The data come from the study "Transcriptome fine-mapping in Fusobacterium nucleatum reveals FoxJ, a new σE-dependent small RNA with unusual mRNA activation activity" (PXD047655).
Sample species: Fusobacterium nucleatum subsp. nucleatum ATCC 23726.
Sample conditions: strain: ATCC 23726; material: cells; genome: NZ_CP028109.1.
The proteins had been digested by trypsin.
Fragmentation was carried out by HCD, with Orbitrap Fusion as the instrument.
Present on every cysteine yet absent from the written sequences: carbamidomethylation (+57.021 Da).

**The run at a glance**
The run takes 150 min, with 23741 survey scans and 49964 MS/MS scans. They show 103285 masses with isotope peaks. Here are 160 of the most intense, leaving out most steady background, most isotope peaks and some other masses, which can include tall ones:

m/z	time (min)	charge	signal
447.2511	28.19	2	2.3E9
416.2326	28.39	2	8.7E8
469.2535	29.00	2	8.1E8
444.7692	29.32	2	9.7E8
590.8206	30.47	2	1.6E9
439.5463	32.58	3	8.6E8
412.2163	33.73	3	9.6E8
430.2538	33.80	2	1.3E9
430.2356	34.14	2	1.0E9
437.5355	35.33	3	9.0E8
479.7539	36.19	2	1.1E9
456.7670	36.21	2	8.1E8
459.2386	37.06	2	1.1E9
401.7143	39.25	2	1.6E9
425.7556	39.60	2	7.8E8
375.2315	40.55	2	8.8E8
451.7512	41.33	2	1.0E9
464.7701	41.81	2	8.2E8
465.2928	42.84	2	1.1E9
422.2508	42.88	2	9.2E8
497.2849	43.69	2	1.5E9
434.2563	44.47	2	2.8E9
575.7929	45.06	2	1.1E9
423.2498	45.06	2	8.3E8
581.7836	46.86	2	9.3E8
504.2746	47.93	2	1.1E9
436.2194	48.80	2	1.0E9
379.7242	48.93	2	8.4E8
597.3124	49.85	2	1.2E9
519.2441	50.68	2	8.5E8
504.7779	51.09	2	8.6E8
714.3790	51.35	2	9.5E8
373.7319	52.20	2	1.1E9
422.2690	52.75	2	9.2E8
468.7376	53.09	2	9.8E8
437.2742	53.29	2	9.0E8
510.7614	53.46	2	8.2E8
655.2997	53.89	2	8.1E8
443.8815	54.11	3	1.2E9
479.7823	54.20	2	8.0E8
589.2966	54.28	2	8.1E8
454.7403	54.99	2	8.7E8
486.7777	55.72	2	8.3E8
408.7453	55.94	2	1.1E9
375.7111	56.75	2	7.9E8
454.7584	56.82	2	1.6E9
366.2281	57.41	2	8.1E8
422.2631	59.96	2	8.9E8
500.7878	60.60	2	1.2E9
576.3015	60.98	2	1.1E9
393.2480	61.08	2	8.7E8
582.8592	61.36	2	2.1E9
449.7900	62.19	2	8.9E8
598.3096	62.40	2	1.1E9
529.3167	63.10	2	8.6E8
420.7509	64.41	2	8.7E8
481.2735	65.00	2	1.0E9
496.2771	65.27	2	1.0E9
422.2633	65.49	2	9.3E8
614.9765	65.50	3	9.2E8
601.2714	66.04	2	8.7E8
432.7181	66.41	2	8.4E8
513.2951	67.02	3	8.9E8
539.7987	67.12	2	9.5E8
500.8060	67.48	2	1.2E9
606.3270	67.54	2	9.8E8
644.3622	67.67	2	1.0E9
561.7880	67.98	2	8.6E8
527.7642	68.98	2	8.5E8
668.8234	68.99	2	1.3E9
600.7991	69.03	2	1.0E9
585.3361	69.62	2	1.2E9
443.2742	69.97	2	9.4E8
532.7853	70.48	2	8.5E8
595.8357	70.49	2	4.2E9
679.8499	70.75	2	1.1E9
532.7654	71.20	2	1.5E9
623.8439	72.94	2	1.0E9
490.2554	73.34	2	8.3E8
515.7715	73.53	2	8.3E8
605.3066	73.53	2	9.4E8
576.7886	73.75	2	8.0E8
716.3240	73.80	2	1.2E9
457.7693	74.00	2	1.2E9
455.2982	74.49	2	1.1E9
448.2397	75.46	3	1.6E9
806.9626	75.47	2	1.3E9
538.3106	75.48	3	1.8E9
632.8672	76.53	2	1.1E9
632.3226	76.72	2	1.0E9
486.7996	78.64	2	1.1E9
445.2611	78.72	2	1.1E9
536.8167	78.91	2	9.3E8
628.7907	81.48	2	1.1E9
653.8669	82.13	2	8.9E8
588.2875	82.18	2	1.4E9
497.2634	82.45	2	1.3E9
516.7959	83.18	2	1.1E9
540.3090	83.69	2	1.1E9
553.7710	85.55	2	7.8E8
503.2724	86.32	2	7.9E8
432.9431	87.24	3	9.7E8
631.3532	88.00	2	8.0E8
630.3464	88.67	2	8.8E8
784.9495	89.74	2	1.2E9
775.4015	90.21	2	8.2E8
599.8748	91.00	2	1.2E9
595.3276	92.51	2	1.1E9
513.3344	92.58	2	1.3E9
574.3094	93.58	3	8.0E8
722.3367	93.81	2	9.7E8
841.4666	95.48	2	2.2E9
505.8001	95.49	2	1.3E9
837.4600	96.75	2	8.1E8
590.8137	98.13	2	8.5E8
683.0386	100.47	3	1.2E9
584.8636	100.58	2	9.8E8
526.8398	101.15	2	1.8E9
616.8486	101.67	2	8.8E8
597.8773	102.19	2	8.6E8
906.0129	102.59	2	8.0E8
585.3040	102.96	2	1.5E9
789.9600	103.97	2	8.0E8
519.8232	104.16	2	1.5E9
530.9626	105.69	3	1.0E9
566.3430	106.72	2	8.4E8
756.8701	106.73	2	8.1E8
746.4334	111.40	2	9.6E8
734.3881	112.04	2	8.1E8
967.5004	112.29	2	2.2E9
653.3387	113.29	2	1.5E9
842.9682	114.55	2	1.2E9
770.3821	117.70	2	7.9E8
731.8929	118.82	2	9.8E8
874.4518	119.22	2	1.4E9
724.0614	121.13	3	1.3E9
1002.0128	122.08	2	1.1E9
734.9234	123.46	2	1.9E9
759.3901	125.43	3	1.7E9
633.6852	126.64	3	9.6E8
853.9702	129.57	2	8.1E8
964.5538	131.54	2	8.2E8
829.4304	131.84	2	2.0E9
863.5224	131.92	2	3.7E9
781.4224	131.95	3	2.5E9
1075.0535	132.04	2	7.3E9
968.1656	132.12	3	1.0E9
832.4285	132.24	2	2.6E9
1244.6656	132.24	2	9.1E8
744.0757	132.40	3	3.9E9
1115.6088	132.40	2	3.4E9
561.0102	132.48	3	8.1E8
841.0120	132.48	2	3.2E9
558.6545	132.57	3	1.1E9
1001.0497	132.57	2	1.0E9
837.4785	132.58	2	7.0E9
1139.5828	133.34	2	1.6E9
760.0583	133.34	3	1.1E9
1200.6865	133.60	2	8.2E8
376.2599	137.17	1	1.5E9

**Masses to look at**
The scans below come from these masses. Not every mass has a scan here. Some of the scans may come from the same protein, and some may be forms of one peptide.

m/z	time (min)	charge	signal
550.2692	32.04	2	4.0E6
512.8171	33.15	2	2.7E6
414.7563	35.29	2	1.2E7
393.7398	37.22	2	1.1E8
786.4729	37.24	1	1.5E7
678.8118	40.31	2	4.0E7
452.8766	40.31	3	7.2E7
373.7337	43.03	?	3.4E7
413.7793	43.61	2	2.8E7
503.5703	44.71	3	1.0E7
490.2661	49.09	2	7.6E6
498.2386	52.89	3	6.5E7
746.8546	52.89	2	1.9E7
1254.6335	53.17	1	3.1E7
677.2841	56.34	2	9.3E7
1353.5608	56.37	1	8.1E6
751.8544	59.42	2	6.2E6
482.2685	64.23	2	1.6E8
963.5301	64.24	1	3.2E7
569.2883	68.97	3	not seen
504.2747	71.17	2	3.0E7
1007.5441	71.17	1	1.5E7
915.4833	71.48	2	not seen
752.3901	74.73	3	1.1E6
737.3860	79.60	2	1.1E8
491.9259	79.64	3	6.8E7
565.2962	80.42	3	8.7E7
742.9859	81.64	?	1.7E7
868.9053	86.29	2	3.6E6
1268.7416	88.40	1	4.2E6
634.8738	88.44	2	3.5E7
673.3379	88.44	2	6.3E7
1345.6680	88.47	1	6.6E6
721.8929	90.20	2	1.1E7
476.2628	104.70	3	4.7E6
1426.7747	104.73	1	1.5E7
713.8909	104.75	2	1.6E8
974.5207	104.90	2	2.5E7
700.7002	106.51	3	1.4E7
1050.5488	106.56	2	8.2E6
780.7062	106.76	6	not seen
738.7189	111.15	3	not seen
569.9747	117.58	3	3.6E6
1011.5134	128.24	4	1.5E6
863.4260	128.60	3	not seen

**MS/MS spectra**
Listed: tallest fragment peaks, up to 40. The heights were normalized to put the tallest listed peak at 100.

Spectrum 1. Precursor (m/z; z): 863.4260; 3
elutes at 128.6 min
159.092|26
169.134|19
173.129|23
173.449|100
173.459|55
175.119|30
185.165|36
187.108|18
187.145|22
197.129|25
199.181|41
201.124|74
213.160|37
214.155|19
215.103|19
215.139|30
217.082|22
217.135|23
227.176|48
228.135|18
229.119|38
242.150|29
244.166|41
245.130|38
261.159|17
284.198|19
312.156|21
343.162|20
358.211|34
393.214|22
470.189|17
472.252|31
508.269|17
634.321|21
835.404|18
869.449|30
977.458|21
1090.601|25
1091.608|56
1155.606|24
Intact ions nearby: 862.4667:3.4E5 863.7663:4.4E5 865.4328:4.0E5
Putative peptide: VAIMYAGEIVEYGTLEDVFENPK with an M+1 precursor
Probability: 0.90
Marked peaks: y2 at 244.166 | y3 at 358.211 | y5 at 634.321 | y8 at 977.458 | b3 at 284.198 | b8 at 835.404

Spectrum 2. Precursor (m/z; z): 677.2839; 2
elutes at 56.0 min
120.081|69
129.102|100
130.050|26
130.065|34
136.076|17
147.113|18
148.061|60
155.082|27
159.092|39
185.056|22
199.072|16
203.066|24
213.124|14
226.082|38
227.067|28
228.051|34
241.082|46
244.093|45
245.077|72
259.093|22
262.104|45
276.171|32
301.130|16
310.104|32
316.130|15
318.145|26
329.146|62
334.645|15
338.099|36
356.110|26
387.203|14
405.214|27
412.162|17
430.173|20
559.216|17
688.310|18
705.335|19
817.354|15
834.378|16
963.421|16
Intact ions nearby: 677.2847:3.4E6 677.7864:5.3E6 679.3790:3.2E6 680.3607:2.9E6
Putative peptide: FKENWEEENE
Probability: 0.99
Marked peaks: y2-NH3 at 245.077 | Imm-F at 120.081 | y1 at 148.061 | internal EE-H2O at 241.082 | y2-H2O at 244.093 | y2 at 262.104 | Imm-W at 159.092 | b2 at 276.171 | b3 at 405.214 | y1-H2O at 130.050 | internal EE at 259.093 | internal ENW at 430.173 | b5 at 705.335 | b5-NH3 at 688.310 | internal ENWE at 559.216 | internal ENW-H2O at 412.162 | b6 at 834.378 | b7 at 963.421 | internal NW at 301.130 | b6-NH3 at 817.354 | internal WE at 316.130 | b3-H2O at 387.203

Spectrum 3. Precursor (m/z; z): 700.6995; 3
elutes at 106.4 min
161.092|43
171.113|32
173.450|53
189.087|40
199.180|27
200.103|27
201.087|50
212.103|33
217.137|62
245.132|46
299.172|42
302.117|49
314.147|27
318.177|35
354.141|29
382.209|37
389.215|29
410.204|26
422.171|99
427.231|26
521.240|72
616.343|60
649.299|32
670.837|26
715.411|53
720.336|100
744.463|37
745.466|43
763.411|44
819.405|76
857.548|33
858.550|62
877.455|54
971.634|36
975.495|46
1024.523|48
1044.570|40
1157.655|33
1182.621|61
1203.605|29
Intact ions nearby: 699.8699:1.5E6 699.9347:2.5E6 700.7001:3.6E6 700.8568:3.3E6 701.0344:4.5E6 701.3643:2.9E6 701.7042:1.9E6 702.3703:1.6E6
Putative peptide: TSMLLITHDLGVVAQVCDK
Probability: 0.99
Marked peaks: y6 at 720.336 | y3 at 422.171 | y7 at 819.405 | y4 at 521.240 | b11 at 1182.621 | b3-H2O at 302.117 | y9 at 975.495 | a2 at 161.092 | internal VAQ at 299.172 | b2 at 189.087 | y5 at 649.299 | y11 at 1203.605 | internal THD at 354.141 | y12^2 at 670.837 | y7^2 at 410.204

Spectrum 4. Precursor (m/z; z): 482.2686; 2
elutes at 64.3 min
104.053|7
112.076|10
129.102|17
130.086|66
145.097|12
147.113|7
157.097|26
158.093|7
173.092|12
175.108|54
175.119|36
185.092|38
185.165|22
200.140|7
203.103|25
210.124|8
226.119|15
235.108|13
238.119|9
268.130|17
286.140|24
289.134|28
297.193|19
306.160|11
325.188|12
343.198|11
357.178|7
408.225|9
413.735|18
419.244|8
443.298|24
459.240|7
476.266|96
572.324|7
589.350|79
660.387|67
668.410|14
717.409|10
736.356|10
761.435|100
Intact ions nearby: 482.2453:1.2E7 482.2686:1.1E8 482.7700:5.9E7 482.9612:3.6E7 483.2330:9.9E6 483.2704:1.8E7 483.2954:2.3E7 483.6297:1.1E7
Putative peptide: TTTALGIMR
Probability: 0.99
Marked peaks: y7 at 761.435 | y4 at 476.266 | y5 at 589.350 | y6 at 660.387 | a2 at 175.108 | b2-H2O at 185.092 | y1 at 175.119 | y2-NH3 at 289.134 | b2 at 203.103 | b3-H2O at 286.140 | internal TA at 173.092 | internal TA-CO at 145.097 | y2 at 306.160 | internal TALG at 343.198 | y3 at 419.244 | y1-NH3 at 158.093 | y4-NH3 at 459.240 | b4-H2O at 357.178 | Imm-M at 104.053 | y5-NH3 at 572.324

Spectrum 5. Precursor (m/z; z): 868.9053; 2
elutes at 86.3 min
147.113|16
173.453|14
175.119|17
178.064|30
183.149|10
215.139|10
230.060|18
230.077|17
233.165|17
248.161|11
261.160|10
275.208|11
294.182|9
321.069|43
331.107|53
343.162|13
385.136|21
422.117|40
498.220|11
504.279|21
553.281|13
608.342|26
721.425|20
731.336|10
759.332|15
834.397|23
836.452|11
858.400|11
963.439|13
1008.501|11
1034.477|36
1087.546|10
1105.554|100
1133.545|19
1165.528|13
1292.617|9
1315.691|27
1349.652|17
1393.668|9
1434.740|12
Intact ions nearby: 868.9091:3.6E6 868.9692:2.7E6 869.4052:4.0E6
Putative peptide: CCTPLPGDDIGGFVTK
Probability: 0.99
Marked peaks: y11 at 1105.554 | b2 at 321.069 | b3 at 422.117 | y13 at 1315.691 | y6 at 608.342 | internal PGDD at 385.136 | y7 at 721.425 | y1 at 147.113 | y11^2 at 553.281 | internal DIGG at 343.162 | y2 at 248.161 | y8 at 836.452 | y10 at 1008.501 | internal PGDDI at 498.220 | y11-H2O at 1087.546

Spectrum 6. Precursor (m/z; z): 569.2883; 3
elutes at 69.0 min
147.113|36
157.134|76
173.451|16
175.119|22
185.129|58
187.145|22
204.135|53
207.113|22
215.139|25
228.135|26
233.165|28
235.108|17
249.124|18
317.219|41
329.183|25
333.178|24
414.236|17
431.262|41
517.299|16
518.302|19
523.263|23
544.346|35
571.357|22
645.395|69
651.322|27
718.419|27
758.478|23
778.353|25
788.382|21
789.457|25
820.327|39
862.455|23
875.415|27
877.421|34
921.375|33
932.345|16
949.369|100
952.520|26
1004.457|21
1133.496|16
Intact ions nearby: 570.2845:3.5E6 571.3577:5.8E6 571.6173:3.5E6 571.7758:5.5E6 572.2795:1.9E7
Putative peptide: LALGFAEESHQGQYR
Probability: 0.90
Marked peaks: a2 at 157.134 | b2 at 185.129 | y5 at 651.322 | y7 at 875.415 | y4 at 523.263 | y1 at 175.119 | y8 at 1004.457 | y6 at 788.382 | y9 at 1133.496

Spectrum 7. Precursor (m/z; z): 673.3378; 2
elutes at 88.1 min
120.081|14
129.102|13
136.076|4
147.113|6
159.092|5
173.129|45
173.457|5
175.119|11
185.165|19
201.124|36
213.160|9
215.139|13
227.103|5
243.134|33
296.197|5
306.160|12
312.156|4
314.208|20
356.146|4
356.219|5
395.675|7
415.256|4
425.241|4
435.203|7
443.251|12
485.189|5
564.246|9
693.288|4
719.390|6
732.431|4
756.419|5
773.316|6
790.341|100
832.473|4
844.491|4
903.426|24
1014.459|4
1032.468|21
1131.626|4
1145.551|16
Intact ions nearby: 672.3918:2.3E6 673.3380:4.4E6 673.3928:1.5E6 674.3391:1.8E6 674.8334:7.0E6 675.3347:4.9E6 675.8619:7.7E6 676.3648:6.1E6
Putative peptide: SILEIPEEEMR
Probability: 0.99
Marked peaks: y6 at 790.341 | a2 at 173.129 | b2 at 201.124 | internal LE at 243.134 | y7 at 903.426 | y8 at 1032.468 | b3 at 314.208 | y9 at 1145.551 | internal LE-CO at 215.139 | b4 at 443.251 | y2 at 306.160 | y1 at 175.119 | y4 at 564.246 | y6^2 at 395.675 | y3 at 435.203 | y6-NH3 at 773.316 | b3-H2O at 296.197 | internal PE at 227.103 | internal PEEE at 485.189 | internal ILE at 356.219 | b4-H2O at 425.241 | a4 at 415.256 | y5 at 693.288 | y8-H2O at 1014.459 | internal PEE at 356.146

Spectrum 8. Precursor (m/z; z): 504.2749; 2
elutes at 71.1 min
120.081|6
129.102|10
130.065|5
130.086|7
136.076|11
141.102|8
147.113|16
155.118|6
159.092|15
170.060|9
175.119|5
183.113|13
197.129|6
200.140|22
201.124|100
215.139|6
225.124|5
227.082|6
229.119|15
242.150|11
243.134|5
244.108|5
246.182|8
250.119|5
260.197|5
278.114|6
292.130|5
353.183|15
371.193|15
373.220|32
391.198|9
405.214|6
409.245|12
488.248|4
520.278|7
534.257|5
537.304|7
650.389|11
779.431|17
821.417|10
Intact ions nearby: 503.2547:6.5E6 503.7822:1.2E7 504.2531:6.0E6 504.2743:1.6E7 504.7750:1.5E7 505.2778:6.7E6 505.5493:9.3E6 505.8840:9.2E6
Putative peptide: DLEIQYVK
Probability: 0.98
Marked peaks: a2 at 201.124 | y6 at 779.431 | y1 at 147.113 | b2 at 229.119 | internal EIQ-H2O at 353.183 | internal EIQ at 371.193 | y3 at 409.245 | internal IQ at 242.150 | Imm-Y at 136.076 | y5 at 650.389 | y1-H2O at 129.102 | internal QYV at 391.198 | y2 at 246.182 | y4 at 537.304 | y1-NH3 at 130.086 | y4-NH3 at 520.278 | internal IQY at 405.214 | internal LE-CO at 215.139 | internal LE-H2O at 225.124 | internal LE at 243.134 | internal EIQY at 534.257 | internal QY at 292.130

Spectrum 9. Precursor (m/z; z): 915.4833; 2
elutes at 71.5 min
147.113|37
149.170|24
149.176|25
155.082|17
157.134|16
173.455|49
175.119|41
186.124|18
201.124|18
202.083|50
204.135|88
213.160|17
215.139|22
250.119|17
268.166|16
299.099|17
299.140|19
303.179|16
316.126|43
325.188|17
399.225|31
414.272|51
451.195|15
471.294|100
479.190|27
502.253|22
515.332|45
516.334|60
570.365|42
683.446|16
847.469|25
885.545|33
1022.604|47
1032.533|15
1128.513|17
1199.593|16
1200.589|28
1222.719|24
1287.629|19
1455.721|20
Putative peptide: SNNYQSIHTTIVGPLGK with an M+1 precursor
Probability: 0.99
Marked peaks: y5 at 471.294 | y2 at 204.135 | y4 at 414.272 | b2 at 202.083 | y10 at 1022.604 | b3 at 316.126 | y6 at 570.365 | y1 at 147.113 | y9 at 885.545 | b4 at 479.190 | y12 at 1222.719 | internal TI at 215.139 | y2-H2O at 186.124 | internal SI at 201.124 | b10-H2O at 1128.513 | internal GPLG at 325.188 | internal IV at 213.160 | b3-NH3 at 299.099 | internal GP at 155.082 | y7 at 683.446 | internal GPL at 268.166 | a4 at 451.195

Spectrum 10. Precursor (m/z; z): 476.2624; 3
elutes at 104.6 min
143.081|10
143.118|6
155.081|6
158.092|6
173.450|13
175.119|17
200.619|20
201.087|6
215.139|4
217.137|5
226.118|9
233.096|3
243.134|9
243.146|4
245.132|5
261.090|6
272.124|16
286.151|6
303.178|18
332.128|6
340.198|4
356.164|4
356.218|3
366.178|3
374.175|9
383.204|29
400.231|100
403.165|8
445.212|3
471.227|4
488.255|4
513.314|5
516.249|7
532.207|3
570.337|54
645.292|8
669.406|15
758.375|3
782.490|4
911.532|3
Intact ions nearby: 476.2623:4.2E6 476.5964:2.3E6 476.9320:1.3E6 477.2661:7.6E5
Putative peptide: AAEMLELVGIPGAR
Probability: 0.99
Marked peaks: y4 at 400.231 | y6 at 570.337 | y4-NH3 at 383.204 | y4^2 at 200.619 | y3 at 303.178 | y1 at 175.119 | b3 at 272.124 | y7 at 669.406 | b2 at 143.081 | internal LE at 243.134 | internal EML at 374.175 | internal PGA at 226.118 | b4 at 403.165 | b6 at 645.292 | b5 at 516.249 | internal AEM at 332.128 | internal PG at 155.081 | y3-NH3 at 286.151 | internal EM at 261.090 | y1-NH3 at 158.092 | internal AE at 201.087 | internal ML-CO at 217.137 | y5 at 513.314 | internal ML at 245.132 | y8 at 782.490 | a5 at 488.255 | internal LE-CO at 215.139 | internal EML-H2O at 356.164 | b7 at 758.375 | internal LEL at 356.218 | internal EM-CO at 233.096 | y9 at 911.532 | internal AEML at 445.212

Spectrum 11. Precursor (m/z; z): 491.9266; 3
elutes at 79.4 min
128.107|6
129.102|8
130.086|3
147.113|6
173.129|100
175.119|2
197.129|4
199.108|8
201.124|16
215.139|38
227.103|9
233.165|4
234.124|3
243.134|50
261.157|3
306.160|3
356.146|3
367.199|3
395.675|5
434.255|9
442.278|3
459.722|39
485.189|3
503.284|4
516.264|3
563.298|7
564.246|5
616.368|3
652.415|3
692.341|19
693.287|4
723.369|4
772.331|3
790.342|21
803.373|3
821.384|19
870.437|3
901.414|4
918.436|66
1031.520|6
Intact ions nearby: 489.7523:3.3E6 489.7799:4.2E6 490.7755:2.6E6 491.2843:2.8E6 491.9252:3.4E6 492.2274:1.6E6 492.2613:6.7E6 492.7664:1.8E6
Relative to scan 7, this peptide measures about 128.10 Da heavier. Shared peaks include that scan's b2. Shifted by that mass: that scan's y2 to 434.255 (y3 here), y3 to 563.298 (y4 here), y4 to 692.341 (y5 here), y5 to 821.384 (y6 here), y6 to 918.436 (y7 here).
Putative peptide: SILEIPEEEMRK
Probability: 0.99
Marked peaks: a2 at 173.129 | y7 at 918.436 | internal LE at 243.134 | y7^2 at 459.722 | internal LE-CO at 215.139 | y5 at 692.341 | y6 at 821.384 | b2 at 201.124 | y3 at 434.255 | internal PE at 227.103 | internal PE-CO at 199.108 | y1-H2O at 129.102 | y4 at 563.298 | y1 at 147.113 | y8 at 1031.520 | y7-NH3 at 901.414 | internal PEE at 356.146 | y6-H2O at 803.373 | internal PEEEMR at 772.331 | internal PEEE at 485.189 | y1-NH3 at 130.086 | y8^2 at 516.264

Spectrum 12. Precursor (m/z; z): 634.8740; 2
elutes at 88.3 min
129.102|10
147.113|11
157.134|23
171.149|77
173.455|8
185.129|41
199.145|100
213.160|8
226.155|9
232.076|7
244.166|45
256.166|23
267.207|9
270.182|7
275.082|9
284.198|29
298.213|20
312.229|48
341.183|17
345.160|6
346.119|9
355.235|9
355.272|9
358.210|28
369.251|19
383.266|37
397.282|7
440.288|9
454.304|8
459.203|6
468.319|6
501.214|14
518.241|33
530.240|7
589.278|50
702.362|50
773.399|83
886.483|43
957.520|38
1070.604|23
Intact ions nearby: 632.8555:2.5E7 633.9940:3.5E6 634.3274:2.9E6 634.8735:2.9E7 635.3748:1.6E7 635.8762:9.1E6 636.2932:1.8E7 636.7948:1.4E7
Putative peptide: VVIAIALACNPK
Probability: 0.99
Marked peaks: b2 at 199.145 | y7 at 773.399 | a2 at 171.149 | y6 at 702.362 | y5 at 589.278 | b3 at 312.229 | y2 at 244.166 | y8 at 886.483 | internal IA at 185.129 | y9 at 957.520 | b4 at 383.266 | y4 at 518.241 | internal VIA at 284.198 | y3 at 358.210 | y10 at 1070.604 | internal IA-CO at 157.134 | internal AIA at 256.166 | internal IAI at 298.213 | internal IAIA at 369.251 | y3-NH3 at 341.183 | y4-NH3 at 501.214 | y1 at 147.113 | y1-H2O at 129.102 | internal CN at 275.082 | a4 at 355.272 | internal ACN at 346.119 | y2-H2O at 226.155 | internal VI at 213.160 | internal AC at 232.076 | internal VIAI at 397.282 | internal LAC at 345.160 | internal LACN at 459.203

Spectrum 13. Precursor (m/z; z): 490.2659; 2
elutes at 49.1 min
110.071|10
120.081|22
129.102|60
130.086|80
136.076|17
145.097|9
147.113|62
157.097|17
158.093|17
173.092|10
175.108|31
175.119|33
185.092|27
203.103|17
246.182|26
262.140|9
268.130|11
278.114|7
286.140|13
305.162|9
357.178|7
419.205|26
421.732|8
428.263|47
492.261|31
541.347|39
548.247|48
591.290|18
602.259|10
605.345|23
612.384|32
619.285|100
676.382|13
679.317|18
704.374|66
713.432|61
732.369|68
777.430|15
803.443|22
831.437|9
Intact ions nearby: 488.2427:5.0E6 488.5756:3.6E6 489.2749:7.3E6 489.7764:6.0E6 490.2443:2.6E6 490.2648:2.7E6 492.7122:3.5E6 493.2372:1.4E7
Relative to scan 4, this peptide measures about 15.99 Da heavier. Shared peaks include that scan's b2 and y1. Moved by the same mass: scan 4's y4 to 492.261, y5 to 605.345, y6 to 676.382, y7 to 777.430.
Putative peptide: TTTALGIM[Oxidation]R
Probability: 0.99
Marked peaks: y7-CH4SO at 713.432 | y4-CH4SO at 428.263 | y5-CH4SO at 541.347 | y1 at 175.119 | y6-CH4SO at 612.384 | y4 at 492.261 | a2 at 175.108 | b2-H2O at 185.092 | y5 at 605.345 | y1-NH3 at 158.093 | b2 at 203.103 | y7 at 777.430 | b3-H2O at 286.140 | y6 at 676.382 | b4-H2O at 357.178
Likely interfering peptide: RFDEAIVK/2 at m/z 489.27, with y1 at 147.113 | y2 at 246.182 | b3 at 419.205 | b4 at 548.247 | b5 at 619.285 | b6 at 732.369 | b7 at 831.437

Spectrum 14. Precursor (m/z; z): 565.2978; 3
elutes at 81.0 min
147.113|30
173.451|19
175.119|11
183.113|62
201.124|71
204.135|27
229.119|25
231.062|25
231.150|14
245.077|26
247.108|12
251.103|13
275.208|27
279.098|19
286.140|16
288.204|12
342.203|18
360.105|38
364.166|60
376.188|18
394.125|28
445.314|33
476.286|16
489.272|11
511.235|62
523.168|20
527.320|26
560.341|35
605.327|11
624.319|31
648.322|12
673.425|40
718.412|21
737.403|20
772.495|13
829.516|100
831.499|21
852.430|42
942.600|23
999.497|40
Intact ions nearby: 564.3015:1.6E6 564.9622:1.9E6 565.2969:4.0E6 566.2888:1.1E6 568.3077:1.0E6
Putative peptide: unassigned

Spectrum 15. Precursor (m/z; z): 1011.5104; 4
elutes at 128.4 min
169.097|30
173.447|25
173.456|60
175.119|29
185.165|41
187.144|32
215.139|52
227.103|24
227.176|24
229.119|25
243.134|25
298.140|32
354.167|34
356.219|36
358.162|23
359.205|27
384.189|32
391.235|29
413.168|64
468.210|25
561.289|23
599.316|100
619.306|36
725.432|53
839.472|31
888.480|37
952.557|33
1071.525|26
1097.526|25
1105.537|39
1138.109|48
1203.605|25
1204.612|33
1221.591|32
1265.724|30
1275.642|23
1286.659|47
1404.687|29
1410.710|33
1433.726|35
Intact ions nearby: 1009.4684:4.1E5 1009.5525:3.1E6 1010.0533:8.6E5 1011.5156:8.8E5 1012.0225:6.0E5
Putative peptide: DLEIQYVKDDETVHAVN[Deamidated]GISVDIAEGETLGLVGETGAGK
Probability: 0.35
Competing matches: DLEIQYVKDDETVHAVNGISVDIAEGETLGLVGETGAGK with an M+1 precursor (0.20)
Either deamidation, or the instrument picked a heavier isotope.
Marked peaks for the leading candidate: b20-H2O^2 at 1105.537 | y10 at 888.480 | y7 at 619.306 | b22^2 at 1221.591 | b30^3 at 1071.525 | b2 at 229.119 | b3 at 358.162

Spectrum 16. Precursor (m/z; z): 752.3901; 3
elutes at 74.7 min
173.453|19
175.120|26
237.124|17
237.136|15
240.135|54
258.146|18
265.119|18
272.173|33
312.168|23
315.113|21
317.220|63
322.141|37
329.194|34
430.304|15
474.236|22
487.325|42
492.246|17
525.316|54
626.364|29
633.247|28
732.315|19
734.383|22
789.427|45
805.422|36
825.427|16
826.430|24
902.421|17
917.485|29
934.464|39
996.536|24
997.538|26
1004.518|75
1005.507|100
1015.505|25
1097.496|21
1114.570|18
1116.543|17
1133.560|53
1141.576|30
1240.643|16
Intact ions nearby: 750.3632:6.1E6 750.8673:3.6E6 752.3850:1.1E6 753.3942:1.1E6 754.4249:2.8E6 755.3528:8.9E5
Putative peptide: ATCYHVLGIVHSQYTPVPGR
Probability: 0.90
Marked peaks: y9 at 1004.518 | y5 at 525.316 | y7 at 789.427 | y3 at 329.194 | y10 at 1141.576 | y8 at 917.485 | y6 at 626.364 | b5 at 633.247 | y1 at 175.120 | b9 at 1015.505 | y3-NH3 at 312.168 | b3-H2O at 315.113 | b6 at 732.315 | b10 at 1114.570 | b8 at 902.421 | y11 at 1240.643

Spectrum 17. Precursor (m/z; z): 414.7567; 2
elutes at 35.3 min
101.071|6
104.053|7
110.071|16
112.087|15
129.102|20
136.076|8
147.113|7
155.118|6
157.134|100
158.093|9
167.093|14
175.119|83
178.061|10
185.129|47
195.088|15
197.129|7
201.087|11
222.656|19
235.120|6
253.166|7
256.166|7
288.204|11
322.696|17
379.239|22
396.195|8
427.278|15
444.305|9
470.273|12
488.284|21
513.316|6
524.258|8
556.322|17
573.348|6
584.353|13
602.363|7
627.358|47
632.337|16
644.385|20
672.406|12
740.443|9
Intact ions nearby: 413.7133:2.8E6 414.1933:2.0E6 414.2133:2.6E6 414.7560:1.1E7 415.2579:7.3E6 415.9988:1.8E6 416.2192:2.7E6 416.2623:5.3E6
Putative peptide: ALAEIRR
Probability: 0.99
Marked peaks: a2 at 157.134 | y1 at 175.119 | y5-NH3 at 627.358 | b2 at 185.129 | y6^2 at 379.239 | y5 at 644.385 | y4-NH3 at 556.322 | y5^2 at 322.696 | y3-NH3 at 427.278 | Imm-R-NH3 at 112.087 | internal AEIR at 470.273 | internal AE at 201.087 | y1-NH3 at 158.093 | y6-NH3 at 740.443 | y3 at 444.305 | b3 at 256.166 | y4 at 573.348

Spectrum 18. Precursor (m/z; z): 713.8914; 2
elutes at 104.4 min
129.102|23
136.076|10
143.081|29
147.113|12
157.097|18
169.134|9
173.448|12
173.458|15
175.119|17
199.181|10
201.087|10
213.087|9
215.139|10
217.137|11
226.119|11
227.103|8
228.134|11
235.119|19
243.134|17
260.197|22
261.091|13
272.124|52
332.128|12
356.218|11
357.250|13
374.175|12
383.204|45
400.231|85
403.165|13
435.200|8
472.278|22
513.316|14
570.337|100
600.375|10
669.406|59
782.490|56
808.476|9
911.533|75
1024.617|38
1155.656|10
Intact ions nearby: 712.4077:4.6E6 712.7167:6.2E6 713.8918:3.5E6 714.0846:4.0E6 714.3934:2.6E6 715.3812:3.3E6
The same neutral mass as scan 10, at another charge and at about the same time. Shared peaks include scan 10's b4, y1, y4, y5, y6, y7, y8 and y9.
Putative peptide: AAEMLELVGIPGAR
Probability: 0.99
Marked peaks: y6 at 570.337 | y4 at 400.231 | y9 at 911.533 | y7 at 669.406 | y8 at 782.490 | b3 at 272.124 | y4-NH3 at 383.204 | y10 at 1024.617 | b2 at 143.081 | internal VG-CO at 129.102 | internal VG at 157.097 | y1 at 175.119 | internal LE at 243.134 | y5 at 513.316 | b4 at 403.165 | internal EM at 261.091 | internal EML at 374.175 | internal AEM at 332.128 | internal LEL at 356.218 | internal PGA at 226.119 | internal AE at 201.087 | y11 at 1155.656 | internal LE-CO at 215.139

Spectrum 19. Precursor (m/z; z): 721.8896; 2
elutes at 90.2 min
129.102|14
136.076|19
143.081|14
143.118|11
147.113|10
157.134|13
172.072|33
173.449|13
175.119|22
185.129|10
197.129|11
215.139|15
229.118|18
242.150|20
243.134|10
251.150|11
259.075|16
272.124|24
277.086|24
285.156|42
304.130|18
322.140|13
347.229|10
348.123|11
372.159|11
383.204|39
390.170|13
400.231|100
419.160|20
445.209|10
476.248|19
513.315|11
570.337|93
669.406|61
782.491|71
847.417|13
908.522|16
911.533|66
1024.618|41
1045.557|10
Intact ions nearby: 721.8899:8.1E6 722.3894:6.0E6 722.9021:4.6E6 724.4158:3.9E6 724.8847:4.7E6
Relative to scan 18, this peptide measures about 16.00 Da heavier. Recurring here: that scan's y1, y4, y5, y6, y7, y8, y9 and y10. Shifted by that mass: scan 18's b4 to 419.160.
Putative peptide: AAEM[Oxidation]LELVGIPGAR
Probability: 0.99
Marked peaks: y4 at 400.231 | y6 at 570.337 | y8 at 782.491 | y9 at 911.533 | y7 at 669.406 | y10 at 1024.618 | y4-NH3 at 383.204 | internal EM[Oxidation] at 277.086 | b3 at 272.124 | y1 at 175.119 | b4 at 419.160 | internal EM[Oxidation]-H2O at 259.075 | internal LE-CO at 215.139 | b2 at 143.081 | internal EM[Oxidation]L at 390.170 | internal EM[Oxidation]L-H2O at 372.159 | y5 at 513.315 | internal AEM[Oxidation] at 348.123 | internal LE at 243.134

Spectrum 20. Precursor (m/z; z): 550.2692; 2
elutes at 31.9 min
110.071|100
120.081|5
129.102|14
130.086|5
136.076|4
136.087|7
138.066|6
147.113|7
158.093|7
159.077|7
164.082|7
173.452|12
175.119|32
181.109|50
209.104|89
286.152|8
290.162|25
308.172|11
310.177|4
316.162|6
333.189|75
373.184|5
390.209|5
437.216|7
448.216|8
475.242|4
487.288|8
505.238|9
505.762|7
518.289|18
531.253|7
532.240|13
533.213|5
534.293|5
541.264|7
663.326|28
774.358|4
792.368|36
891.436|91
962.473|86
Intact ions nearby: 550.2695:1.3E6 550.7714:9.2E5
Putative peptide: HAVELCSQR
Probability: 0.99
Marked peaks: Imm-H at 110.071 | y7 at 891.436 | b2 at 209.104 | y8 at 962.473 | a2 at 181.109 | y6 at 792.368 | y1 at 175.119 | y5 at 663.326 | b3-H2O at 290.162 | b3 at 308.172 | y2-NH3 at 286.152 | y1-NH3 at 158.093 | p-H2O^2 at 541.264 | b4 at 437.216 | y3-NH3 at 373.184 | y3 at 390.209 | y4-NH3 at 533.213 | y6-H2O at 774.358

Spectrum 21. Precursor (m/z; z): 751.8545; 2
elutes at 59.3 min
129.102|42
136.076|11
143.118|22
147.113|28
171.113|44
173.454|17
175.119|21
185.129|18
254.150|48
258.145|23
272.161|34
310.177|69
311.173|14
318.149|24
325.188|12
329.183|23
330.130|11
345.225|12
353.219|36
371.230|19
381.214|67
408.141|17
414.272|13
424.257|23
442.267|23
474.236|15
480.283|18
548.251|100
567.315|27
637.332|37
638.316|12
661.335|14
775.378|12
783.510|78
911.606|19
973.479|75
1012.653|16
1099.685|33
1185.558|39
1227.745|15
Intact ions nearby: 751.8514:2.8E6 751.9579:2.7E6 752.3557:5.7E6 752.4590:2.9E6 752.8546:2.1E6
Putative peptide: GLM[Oxidation]PDPTNLPSGCK
Probability: 0.99
Marked peaks: y5 at 548.251 | y9 at 973.479 | b3-CH4SO at 254.150 | b2 at 171.113 | y1-H2O at 129.102 | y11 at 1185.558 | y1 at 147.113 | b3 at 318.149 | internal TNL at 329.183 | a2 at 143.118 | y6 at 661.335 | internal TNL-H2O at 311.173 | internal PDPTNL at 638.316 | internal NLP at 325.188 | y7 at 775.378

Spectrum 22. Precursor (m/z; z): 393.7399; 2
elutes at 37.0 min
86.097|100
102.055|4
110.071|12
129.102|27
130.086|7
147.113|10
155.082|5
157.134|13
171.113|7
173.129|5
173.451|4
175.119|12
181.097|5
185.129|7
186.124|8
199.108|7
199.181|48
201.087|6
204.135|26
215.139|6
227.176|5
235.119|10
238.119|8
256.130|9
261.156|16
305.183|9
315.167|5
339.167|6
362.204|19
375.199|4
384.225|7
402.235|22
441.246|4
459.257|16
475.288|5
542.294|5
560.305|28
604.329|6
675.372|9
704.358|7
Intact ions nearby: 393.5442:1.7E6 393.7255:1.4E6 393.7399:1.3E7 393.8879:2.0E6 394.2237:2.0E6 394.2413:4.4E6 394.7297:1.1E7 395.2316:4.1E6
Putative peptide: LITGPTGK
Probability: 0.99
Marked peaks: Imm-L/I at 86.097 | a2 at 199.181 | y6 at 560.305 | y1-H2O at 129.102 | y2 at 204.135 | y4 at 402.235 | y5 at 459.257 | y1 at 147.113 | internal TGP at 256.130 | y3 at 305.183 | y2-H2O at 186.124 | internal TGP-H2O at 238.119 | internal PT-CO at 171.113 | y1-NH3 at 130.086 | internal PT at 199.108 | y4-H2O at 384.225 | internal IT at 215.139 | y6-H2O at 542.294 | internal GP at 155.082 | b2 at 227.176 | internal PT-H2O at 181.097 | y5-H2O at 441.246

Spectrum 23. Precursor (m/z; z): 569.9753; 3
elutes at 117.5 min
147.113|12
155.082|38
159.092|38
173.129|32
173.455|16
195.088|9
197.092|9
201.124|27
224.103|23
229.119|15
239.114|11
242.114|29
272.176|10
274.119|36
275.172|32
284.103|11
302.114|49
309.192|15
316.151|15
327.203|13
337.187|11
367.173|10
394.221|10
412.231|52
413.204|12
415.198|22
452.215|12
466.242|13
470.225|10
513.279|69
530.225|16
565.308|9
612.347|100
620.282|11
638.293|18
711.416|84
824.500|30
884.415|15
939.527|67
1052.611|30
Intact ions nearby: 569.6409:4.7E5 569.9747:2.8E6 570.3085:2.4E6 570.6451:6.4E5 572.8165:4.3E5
Putative peptide: GPSIDWLDIVVTHGAK
Probability: 0.99
Marked peaks: y6 at 612.347 | y7 at 711.416 | y5 at 513.279 | y9 at 939.527 | y4 at 412.231 | internal DW at 302.114 | b2 at 155.082 | Imm-W at 159.092 | internal DW-CO at 274.119 | y3 at 275.172 | y10 at 1052.611 | y8 at 824.500 | b3 at 242.114 | y2-NH3 at 201.124 | b3-H2O at 224.103 | internal IDW at 415.198 | b6-H2O at 638.293 | internal DWLD at 530.225 | internal SID at 316.151 | b8 at 884.415 | internal ID at 229.119 | internal PSID at 413.204 | y1 at 147.113 | b5-H2O at 452.215 | b4-H2O at 337.187 | internal TH at 239.114 | internal THGA at 367.173 | b5 at 470.225 | y4-H2O at 394.221 | internal HG at 195.088

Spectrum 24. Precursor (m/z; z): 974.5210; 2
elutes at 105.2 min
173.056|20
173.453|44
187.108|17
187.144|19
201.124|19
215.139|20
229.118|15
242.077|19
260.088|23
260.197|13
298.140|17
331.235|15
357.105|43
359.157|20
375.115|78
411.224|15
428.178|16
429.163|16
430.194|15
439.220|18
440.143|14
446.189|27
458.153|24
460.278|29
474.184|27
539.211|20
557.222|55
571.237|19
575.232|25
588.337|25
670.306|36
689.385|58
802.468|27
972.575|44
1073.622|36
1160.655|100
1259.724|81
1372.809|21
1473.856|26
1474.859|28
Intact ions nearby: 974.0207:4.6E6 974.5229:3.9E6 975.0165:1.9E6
Putative peptide: unidentified
Part of the spectrum fits: DGSDVTIVSTGLLTQEALK/2 at m/z 974.02, with b2 at 173.056 | b3 at 260.088 | y2 at 260.197 | y3 at 331.235 | b4 at 375.115 | y4 at 460.278 | b5 at 474.184 | b6 at 575.232 | y5 at 588.337 | y6 at 689.385 | y7 at 802.468 | y9 at 972.575 | y10 at 1073.622 | y11 at 1160.655 | y12 at 1259.724 | y13 at 1372.809 | y14 at 1473.856

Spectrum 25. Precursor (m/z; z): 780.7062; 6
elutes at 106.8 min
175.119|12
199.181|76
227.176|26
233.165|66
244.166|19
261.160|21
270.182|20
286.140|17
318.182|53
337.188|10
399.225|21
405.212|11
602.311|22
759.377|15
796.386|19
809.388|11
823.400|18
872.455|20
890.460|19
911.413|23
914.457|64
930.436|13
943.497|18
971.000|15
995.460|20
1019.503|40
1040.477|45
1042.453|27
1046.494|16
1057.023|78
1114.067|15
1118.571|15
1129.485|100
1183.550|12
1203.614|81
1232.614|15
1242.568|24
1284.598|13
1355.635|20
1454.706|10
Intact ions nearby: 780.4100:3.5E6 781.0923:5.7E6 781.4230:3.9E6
Putative peptide: no reliable match
Part of the spectrum fits: GVLIATEPGVTVPYALNNLQDR/3 at m/z 780.76, with y1 at 175.119 | b3 at 270.182 | y6 at 759.377 | y7 at 872.455 | y8 at 943.497 | y10 at 1203.614

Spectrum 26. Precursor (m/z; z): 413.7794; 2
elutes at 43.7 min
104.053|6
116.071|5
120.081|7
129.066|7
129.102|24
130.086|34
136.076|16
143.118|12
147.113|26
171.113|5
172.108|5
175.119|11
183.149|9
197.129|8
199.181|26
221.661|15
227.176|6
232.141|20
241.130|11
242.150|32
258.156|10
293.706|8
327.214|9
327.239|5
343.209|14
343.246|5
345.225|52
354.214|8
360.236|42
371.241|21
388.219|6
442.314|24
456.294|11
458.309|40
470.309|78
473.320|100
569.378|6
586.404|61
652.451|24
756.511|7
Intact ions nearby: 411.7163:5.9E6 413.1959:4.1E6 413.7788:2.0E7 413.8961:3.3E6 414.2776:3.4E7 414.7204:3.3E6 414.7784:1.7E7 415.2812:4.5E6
Putative peptide: TRLVPIK
Probability: 0.98
Marked peaks: b4 at 470.309 | y1-NH3 at 130.086 | y1 at 147.113 | y1-H2O at 129.102 | a4 at 442.314 | b3 at 371.241 | b2-NH3 at 241.130 | b2 at 258.156 | b3-NH3 at 354.214 | a3 at 343.246
Likely interfering peptide: AGLIIGRK/2 at m/z 414.28, with b2 at 129.066 | b3 at 242.150 | y3 at 360.236 | y4 at 473.320 | y5 at 586.404 | y7 at 756.511

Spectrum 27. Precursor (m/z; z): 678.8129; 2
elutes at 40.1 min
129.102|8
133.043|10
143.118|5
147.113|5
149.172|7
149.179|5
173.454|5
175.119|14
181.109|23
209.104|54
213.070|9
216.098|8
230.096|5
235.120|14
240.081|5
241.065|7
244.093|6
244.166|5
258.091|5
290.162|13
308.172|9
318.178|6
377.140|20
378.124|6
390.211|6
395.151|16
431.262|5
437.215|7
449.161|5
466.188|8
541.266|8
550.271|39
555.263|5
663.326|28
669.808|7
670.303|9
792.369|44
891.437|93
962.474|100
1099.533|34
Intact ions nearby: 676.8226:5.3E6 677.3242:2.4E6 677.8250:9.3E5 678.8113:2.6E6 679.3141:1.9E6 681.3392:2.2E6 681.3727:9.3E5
Relative to scan 20, the neutral mass is about 257.09 Da heavier. Shared peaks include scan 20's y1, y3, y5, y6, y7 and y8. Moved by the same mass: scan 20's b2 to 466.188 (b4 here).
Putative peptide: CPHAVELCSQR
Probability: 0.99
Marked peaks: y8 at 962.474 | y7 at 891.437 | internal HA at 209.104 | y6 at 792.369 | y9^2 at 550.271 | y9 at 1099.533 | y5 at 663.326 | internal HA-CO at 181.109 | b3-H2O at 377.140 | b3 at 395.151 | y1 at 175.119 | internal PH at 235.120 | a1 at 133.043 | p-NH3^2 at 670.303 | internal HAV at 308.172 | y9-H2O^2 at 541.266 | internal SQ at 216.098 | b4 at 466.188 | p-H2O^2 at 669.808 | y7-H2O^2 at 437.215 | y3 at 390.211 | a2 at 230.096 | b2-H2O at 240.081 | b2 at 258.091

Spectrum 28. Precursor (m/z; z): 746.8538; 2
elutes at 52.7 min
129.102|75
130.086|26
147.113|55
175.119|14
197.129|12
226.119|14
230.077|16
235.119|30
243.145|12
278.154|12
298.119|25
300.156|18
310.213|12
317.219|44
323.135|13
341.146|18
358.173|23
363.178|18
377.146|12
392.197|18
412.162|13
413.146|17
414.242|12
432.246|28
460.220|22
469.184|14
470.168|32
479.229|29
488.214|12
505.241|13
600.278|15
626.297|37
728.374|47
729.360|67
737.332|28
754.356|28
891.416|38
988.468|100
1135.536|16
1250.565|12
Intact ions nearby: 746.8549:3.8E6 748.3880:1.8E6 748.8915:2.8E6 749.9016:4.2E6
Putative peptide: KNDFPHQFSGGMK
Probability: 0.99
Marked peaks: y9 at 988.468 | y1-H2O at 129.102 | y1 at 147.113 | y8 at 891.416 | y6 at 626.297 | internal PH at 235.119 | y5 at 479.229 | y7 at 754.356 | y7-NH3 at 737.332 | y1-NH3 at 130.086 | b3 at 358.173 | b3-NH3 at 341.146 | y4 at 392.197 | internal PHQ at 363.178 | y10 at 1135.536 | internal ND at 230.077 | b2-NH3 at 226.119 | b4 at 505.241 | y2 at 278.154 | b4-NH3 at 488.214 | y11 at 1250.565 | b2 at 243.145 | internal NDF at 377.146

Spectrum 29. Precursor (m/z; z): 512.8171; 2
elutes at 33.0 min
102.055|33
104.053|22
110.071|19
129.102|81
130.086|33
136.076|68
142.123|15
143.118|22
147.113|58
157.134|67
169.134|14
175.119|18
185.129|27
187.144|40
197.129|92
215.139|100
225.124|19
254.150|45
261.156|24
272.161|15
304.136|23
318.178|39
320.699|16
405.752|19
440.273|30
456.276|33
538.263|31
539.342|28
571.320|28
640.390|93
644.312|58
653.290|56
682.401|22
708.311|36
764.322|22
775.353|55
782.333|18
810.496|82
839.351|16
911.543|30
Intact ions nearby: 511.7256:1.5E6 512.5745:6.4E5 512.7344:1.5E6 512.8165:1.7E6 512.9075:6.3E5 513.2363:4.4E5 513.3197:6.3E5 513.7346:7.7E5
Putative peptide: LTGITVHRK
Probability: 0.99
Marked peaks: b2 at 215.139 | y5 at 640.390 | b2-H2O at 197.129 | y7 at 810.496 | y1-H2O at 129.102 | y1 at 147.113 | b3-H2O at 254.150 | a2 at 187.144 | y1-NH3 at 130.086 | y8^2 at 456.276 | y8 at 911.543 | y3 at 440.273 | y4 at 539.342 | y7^2 at 405.752 | Imm-H at 110.071 | y5^2 at 320.699 | b3 at 272.161

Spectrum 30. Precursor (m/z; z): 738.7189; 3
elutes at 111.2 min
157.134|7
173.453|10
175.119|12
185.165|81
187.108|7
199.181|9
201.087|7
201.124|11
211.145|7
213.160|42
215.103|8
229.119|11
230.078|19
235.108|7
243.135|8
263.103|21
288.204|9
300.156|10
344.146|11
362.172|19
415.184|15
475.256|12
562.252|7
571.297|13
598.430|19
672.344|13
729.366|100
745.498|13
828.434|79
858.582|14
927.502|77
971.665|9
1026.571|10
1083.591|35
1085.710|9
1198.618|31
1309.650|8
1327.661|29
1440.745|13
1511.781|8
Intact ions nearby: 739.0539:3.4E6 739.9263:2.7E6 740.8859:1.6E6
Putative peptide: LVFDVEALEDGVVVGTGTHTR
Probability: 0.99
Marked peaks: y7 at 729.366 | a2 at 185.165 | y8 at 828.434 | y9 at 927.502 | b2 at 213.160 | y11 at 1083.591 | y12 at 1198.618 | y13 at 1327.661 | internal FD at 263.103 | internal VFD at 362.172 | internal DVEA at 415.184 | y6 at 672.344 | y5 at 571.297 | y14 at 1440.745 | y1 at 175.119 | b4 at 475.256 | internal DVE at 344.146 | internal VE at 229.119 | internal VE-CO at 201.124 | internal VEA at 300.156 | y10 at 1026.571 | y13-H2O at 1309.650 | y15 at 1511.781 | internal DV at 215.103 | internal LE at 243.135 | internal DV-CO at 187.108 | internal FD-CO at 235.108 | internal EA at 201.087

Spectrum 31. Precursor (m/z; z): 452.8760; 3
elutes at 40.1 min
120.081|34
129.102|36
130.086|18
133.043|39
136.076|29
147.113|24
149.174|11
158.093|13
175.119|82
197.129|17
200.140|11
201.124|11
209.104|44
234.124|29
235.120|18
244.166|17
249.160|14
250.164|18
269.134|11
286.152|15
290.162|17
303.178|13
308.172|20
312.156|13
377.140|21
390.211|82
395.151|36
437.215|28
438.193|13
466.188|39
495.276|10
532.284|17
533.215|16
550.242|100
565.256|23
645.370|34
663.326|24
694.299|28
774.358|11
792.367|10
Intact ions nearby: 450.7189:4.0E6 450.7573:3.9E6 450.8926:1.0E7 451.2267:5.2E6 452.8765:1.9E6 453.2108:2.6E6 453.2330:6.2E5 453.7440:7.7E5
The same neutral mass as scan 27, at another charge and at about the same time. Shared peaks include that scan's b3, b4, y1, y3, y5 and y6.
Putative peptide: CPHAVELCSQR
Probability: 0.99
Marked peaks: y4 at 550.242 | y1 at 175.119 | y3 at 390.211 | internal HA at 209.104 | a1 at 133.043 | b4 at 466.188 | b3 at 395.151 | b6 at 694.299 | y7-H2O^2 at 437.215 | y5 at 663.326 | b5 at 565.256 | b3-H2O at 377.140 | internal HAV at 308.172 | internal PH at 235.120 | y4-NH3 at 533.215 | y2-NH3 at 286.152 | y1-NH3 at 158.093 | y2 at 303.178 | a4 at 438.193 | y6-H2O at 774.358 | y6 at 792.367

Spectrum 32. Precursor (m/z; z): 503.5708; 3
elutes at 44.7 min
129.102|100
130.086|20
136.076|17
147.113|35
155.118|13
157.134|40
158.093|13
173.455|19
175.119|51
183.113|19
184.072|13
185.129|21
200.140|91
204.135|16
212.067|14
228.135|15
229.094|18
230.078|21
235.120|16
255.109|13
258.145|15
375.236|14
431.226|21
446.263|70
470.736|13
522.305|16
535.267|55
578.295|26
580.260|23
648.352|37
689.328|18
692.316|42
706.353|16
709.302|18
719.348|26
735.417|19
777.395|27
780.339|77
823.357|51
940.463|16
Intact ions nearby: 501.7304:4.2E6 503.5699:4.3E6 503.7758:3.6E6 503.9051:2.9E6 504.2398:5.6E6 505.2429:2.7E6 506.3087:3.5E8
Putative peptide: no confident match

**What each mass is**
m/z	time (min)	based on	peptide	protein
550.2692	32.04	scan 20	HAVELCSQR	oppD2
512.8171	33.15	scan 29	LTGITVHRK	relA
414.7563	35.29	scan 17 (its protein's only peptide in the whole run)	ALAEIRR	Tetratricopeptide repeat family protein (D5RC47) (rests on one peptide)
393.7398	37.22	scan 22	LITGPTGK	oppD2
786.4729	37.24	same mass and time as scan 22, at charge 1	LITGPTGK	oppD2
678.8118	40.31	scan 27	CPHAVELCSQR	oppD2
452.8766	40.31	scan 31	CPHAVELCSQR	oppD2
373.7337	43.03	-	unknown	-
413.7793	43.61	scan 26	TRLVPIK	oppD2
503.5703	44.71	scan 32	unknown	-
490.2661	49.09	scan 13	TTTALGIM[Oxidation]R	oppD2
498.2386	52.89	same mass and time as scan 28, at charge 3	KNDFPHQFSGGMK	oppD2
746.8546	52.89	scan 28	KNDFPHQFSGGMK	oppD2
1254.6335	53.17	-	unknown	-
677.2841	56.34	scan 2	FKENWEEENE	oppD2
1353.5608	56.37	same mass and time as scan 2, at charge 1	FKENWEEENE	oppD2
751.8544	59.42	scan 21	GLM[Oxidation]PDPTNLPSGCK	oppD2
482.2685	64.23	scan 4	TTTALGIMR	oppD2
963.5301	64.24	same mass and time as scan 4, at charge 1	TTTALGIMR	oppD2
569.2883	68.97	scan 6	LALGFAEESHQGQYR	relA
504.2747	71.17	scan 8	DLEIQYVK	oppD2
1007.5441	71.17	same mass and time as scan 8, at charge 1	DLEIQYVK	oppD2
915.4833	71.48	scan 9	SNNYQSIHTTIVGPLGK with an M+1 precursor	relA
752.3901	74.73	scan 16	ATCYHVLGIVHSQYTPVPGR	relA
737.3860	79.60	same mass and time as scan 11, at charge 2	SILEIPEEEMRK	oppD2
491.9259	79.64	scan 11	SILEIPEEEMRK	oppD2
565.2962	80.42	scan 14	unknown	-
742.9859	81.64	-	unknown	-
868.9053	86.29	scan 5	CCTPLPGDDIGGFVTK	relA
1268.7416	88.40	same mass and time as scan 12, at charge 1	VVIAIALACNPK	oppD2
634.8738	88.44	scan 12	VVIAIALACNPK	oppD2
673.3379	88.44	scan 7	SILEIPEEEMR	oppD2
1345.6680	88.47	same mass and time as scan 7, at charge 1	SILEIPEEEMR	oppD2
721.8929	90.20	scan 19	AAEM[Oxidation]LELVGIPGAR	oppD2
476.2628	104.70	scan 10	AAEMLELVGIPGAR	oppD2
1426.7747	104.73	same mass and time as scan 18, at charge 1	AAEMLELVGIPGAR	oppD2
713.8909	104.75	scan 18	AAEMLELVGIPGAR	oppD2
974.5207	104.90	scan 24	unknown	-
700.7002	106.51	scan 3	TSMLLITHDLGVVAQVCDK	oppD2
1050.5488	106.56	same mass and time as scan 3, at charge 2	TSMLLITHDLGVVAQVCDK	oppD2
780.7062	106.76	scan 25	unknown	-
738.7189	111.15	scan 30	LVFDVEALEDGVVVGTGTHTR	Fluoroacetyl-CoA-specific thioesterase-like domain-containing protein (D5REC9)
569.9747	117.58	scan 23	GPSIDWLDIVVTHGAK	relA
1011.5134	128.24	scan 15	DLEIQYVKDDETVHAVN[Deamidated]GISVDIAEGETLGLVGETGAGK (only a guess)	oppD2, if the peptide is right
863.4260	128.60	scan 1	VAIMYAGEIVEYGTLEDVFENPK with an M+1 precursor	oppD2

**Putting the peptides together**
- Scans 1, 2, 3, 4, 7, 8, 10, 11, 12, 13, 18, 19, 20, 21, 22, 26, 27, 28 and 31: 15 peptides of ABC transporter, ATP-binding protein (oppD2, D5RBV0). These scans cover residues 11-18, 50-66, 78-89, 135-161, 164-175, 207-248, 267-287, 292-302 and 326-335 of its 335 residues. Scan 15 may belong here too.
- Scans 5, 6, 9, 16, 23 and 29: 6 peptides of RelA/SpoT family protein (relA, D5RBD6). These scans cover residues 26-40, 270-289, 299-315, 450-465 and 591-615 of its 725 residues.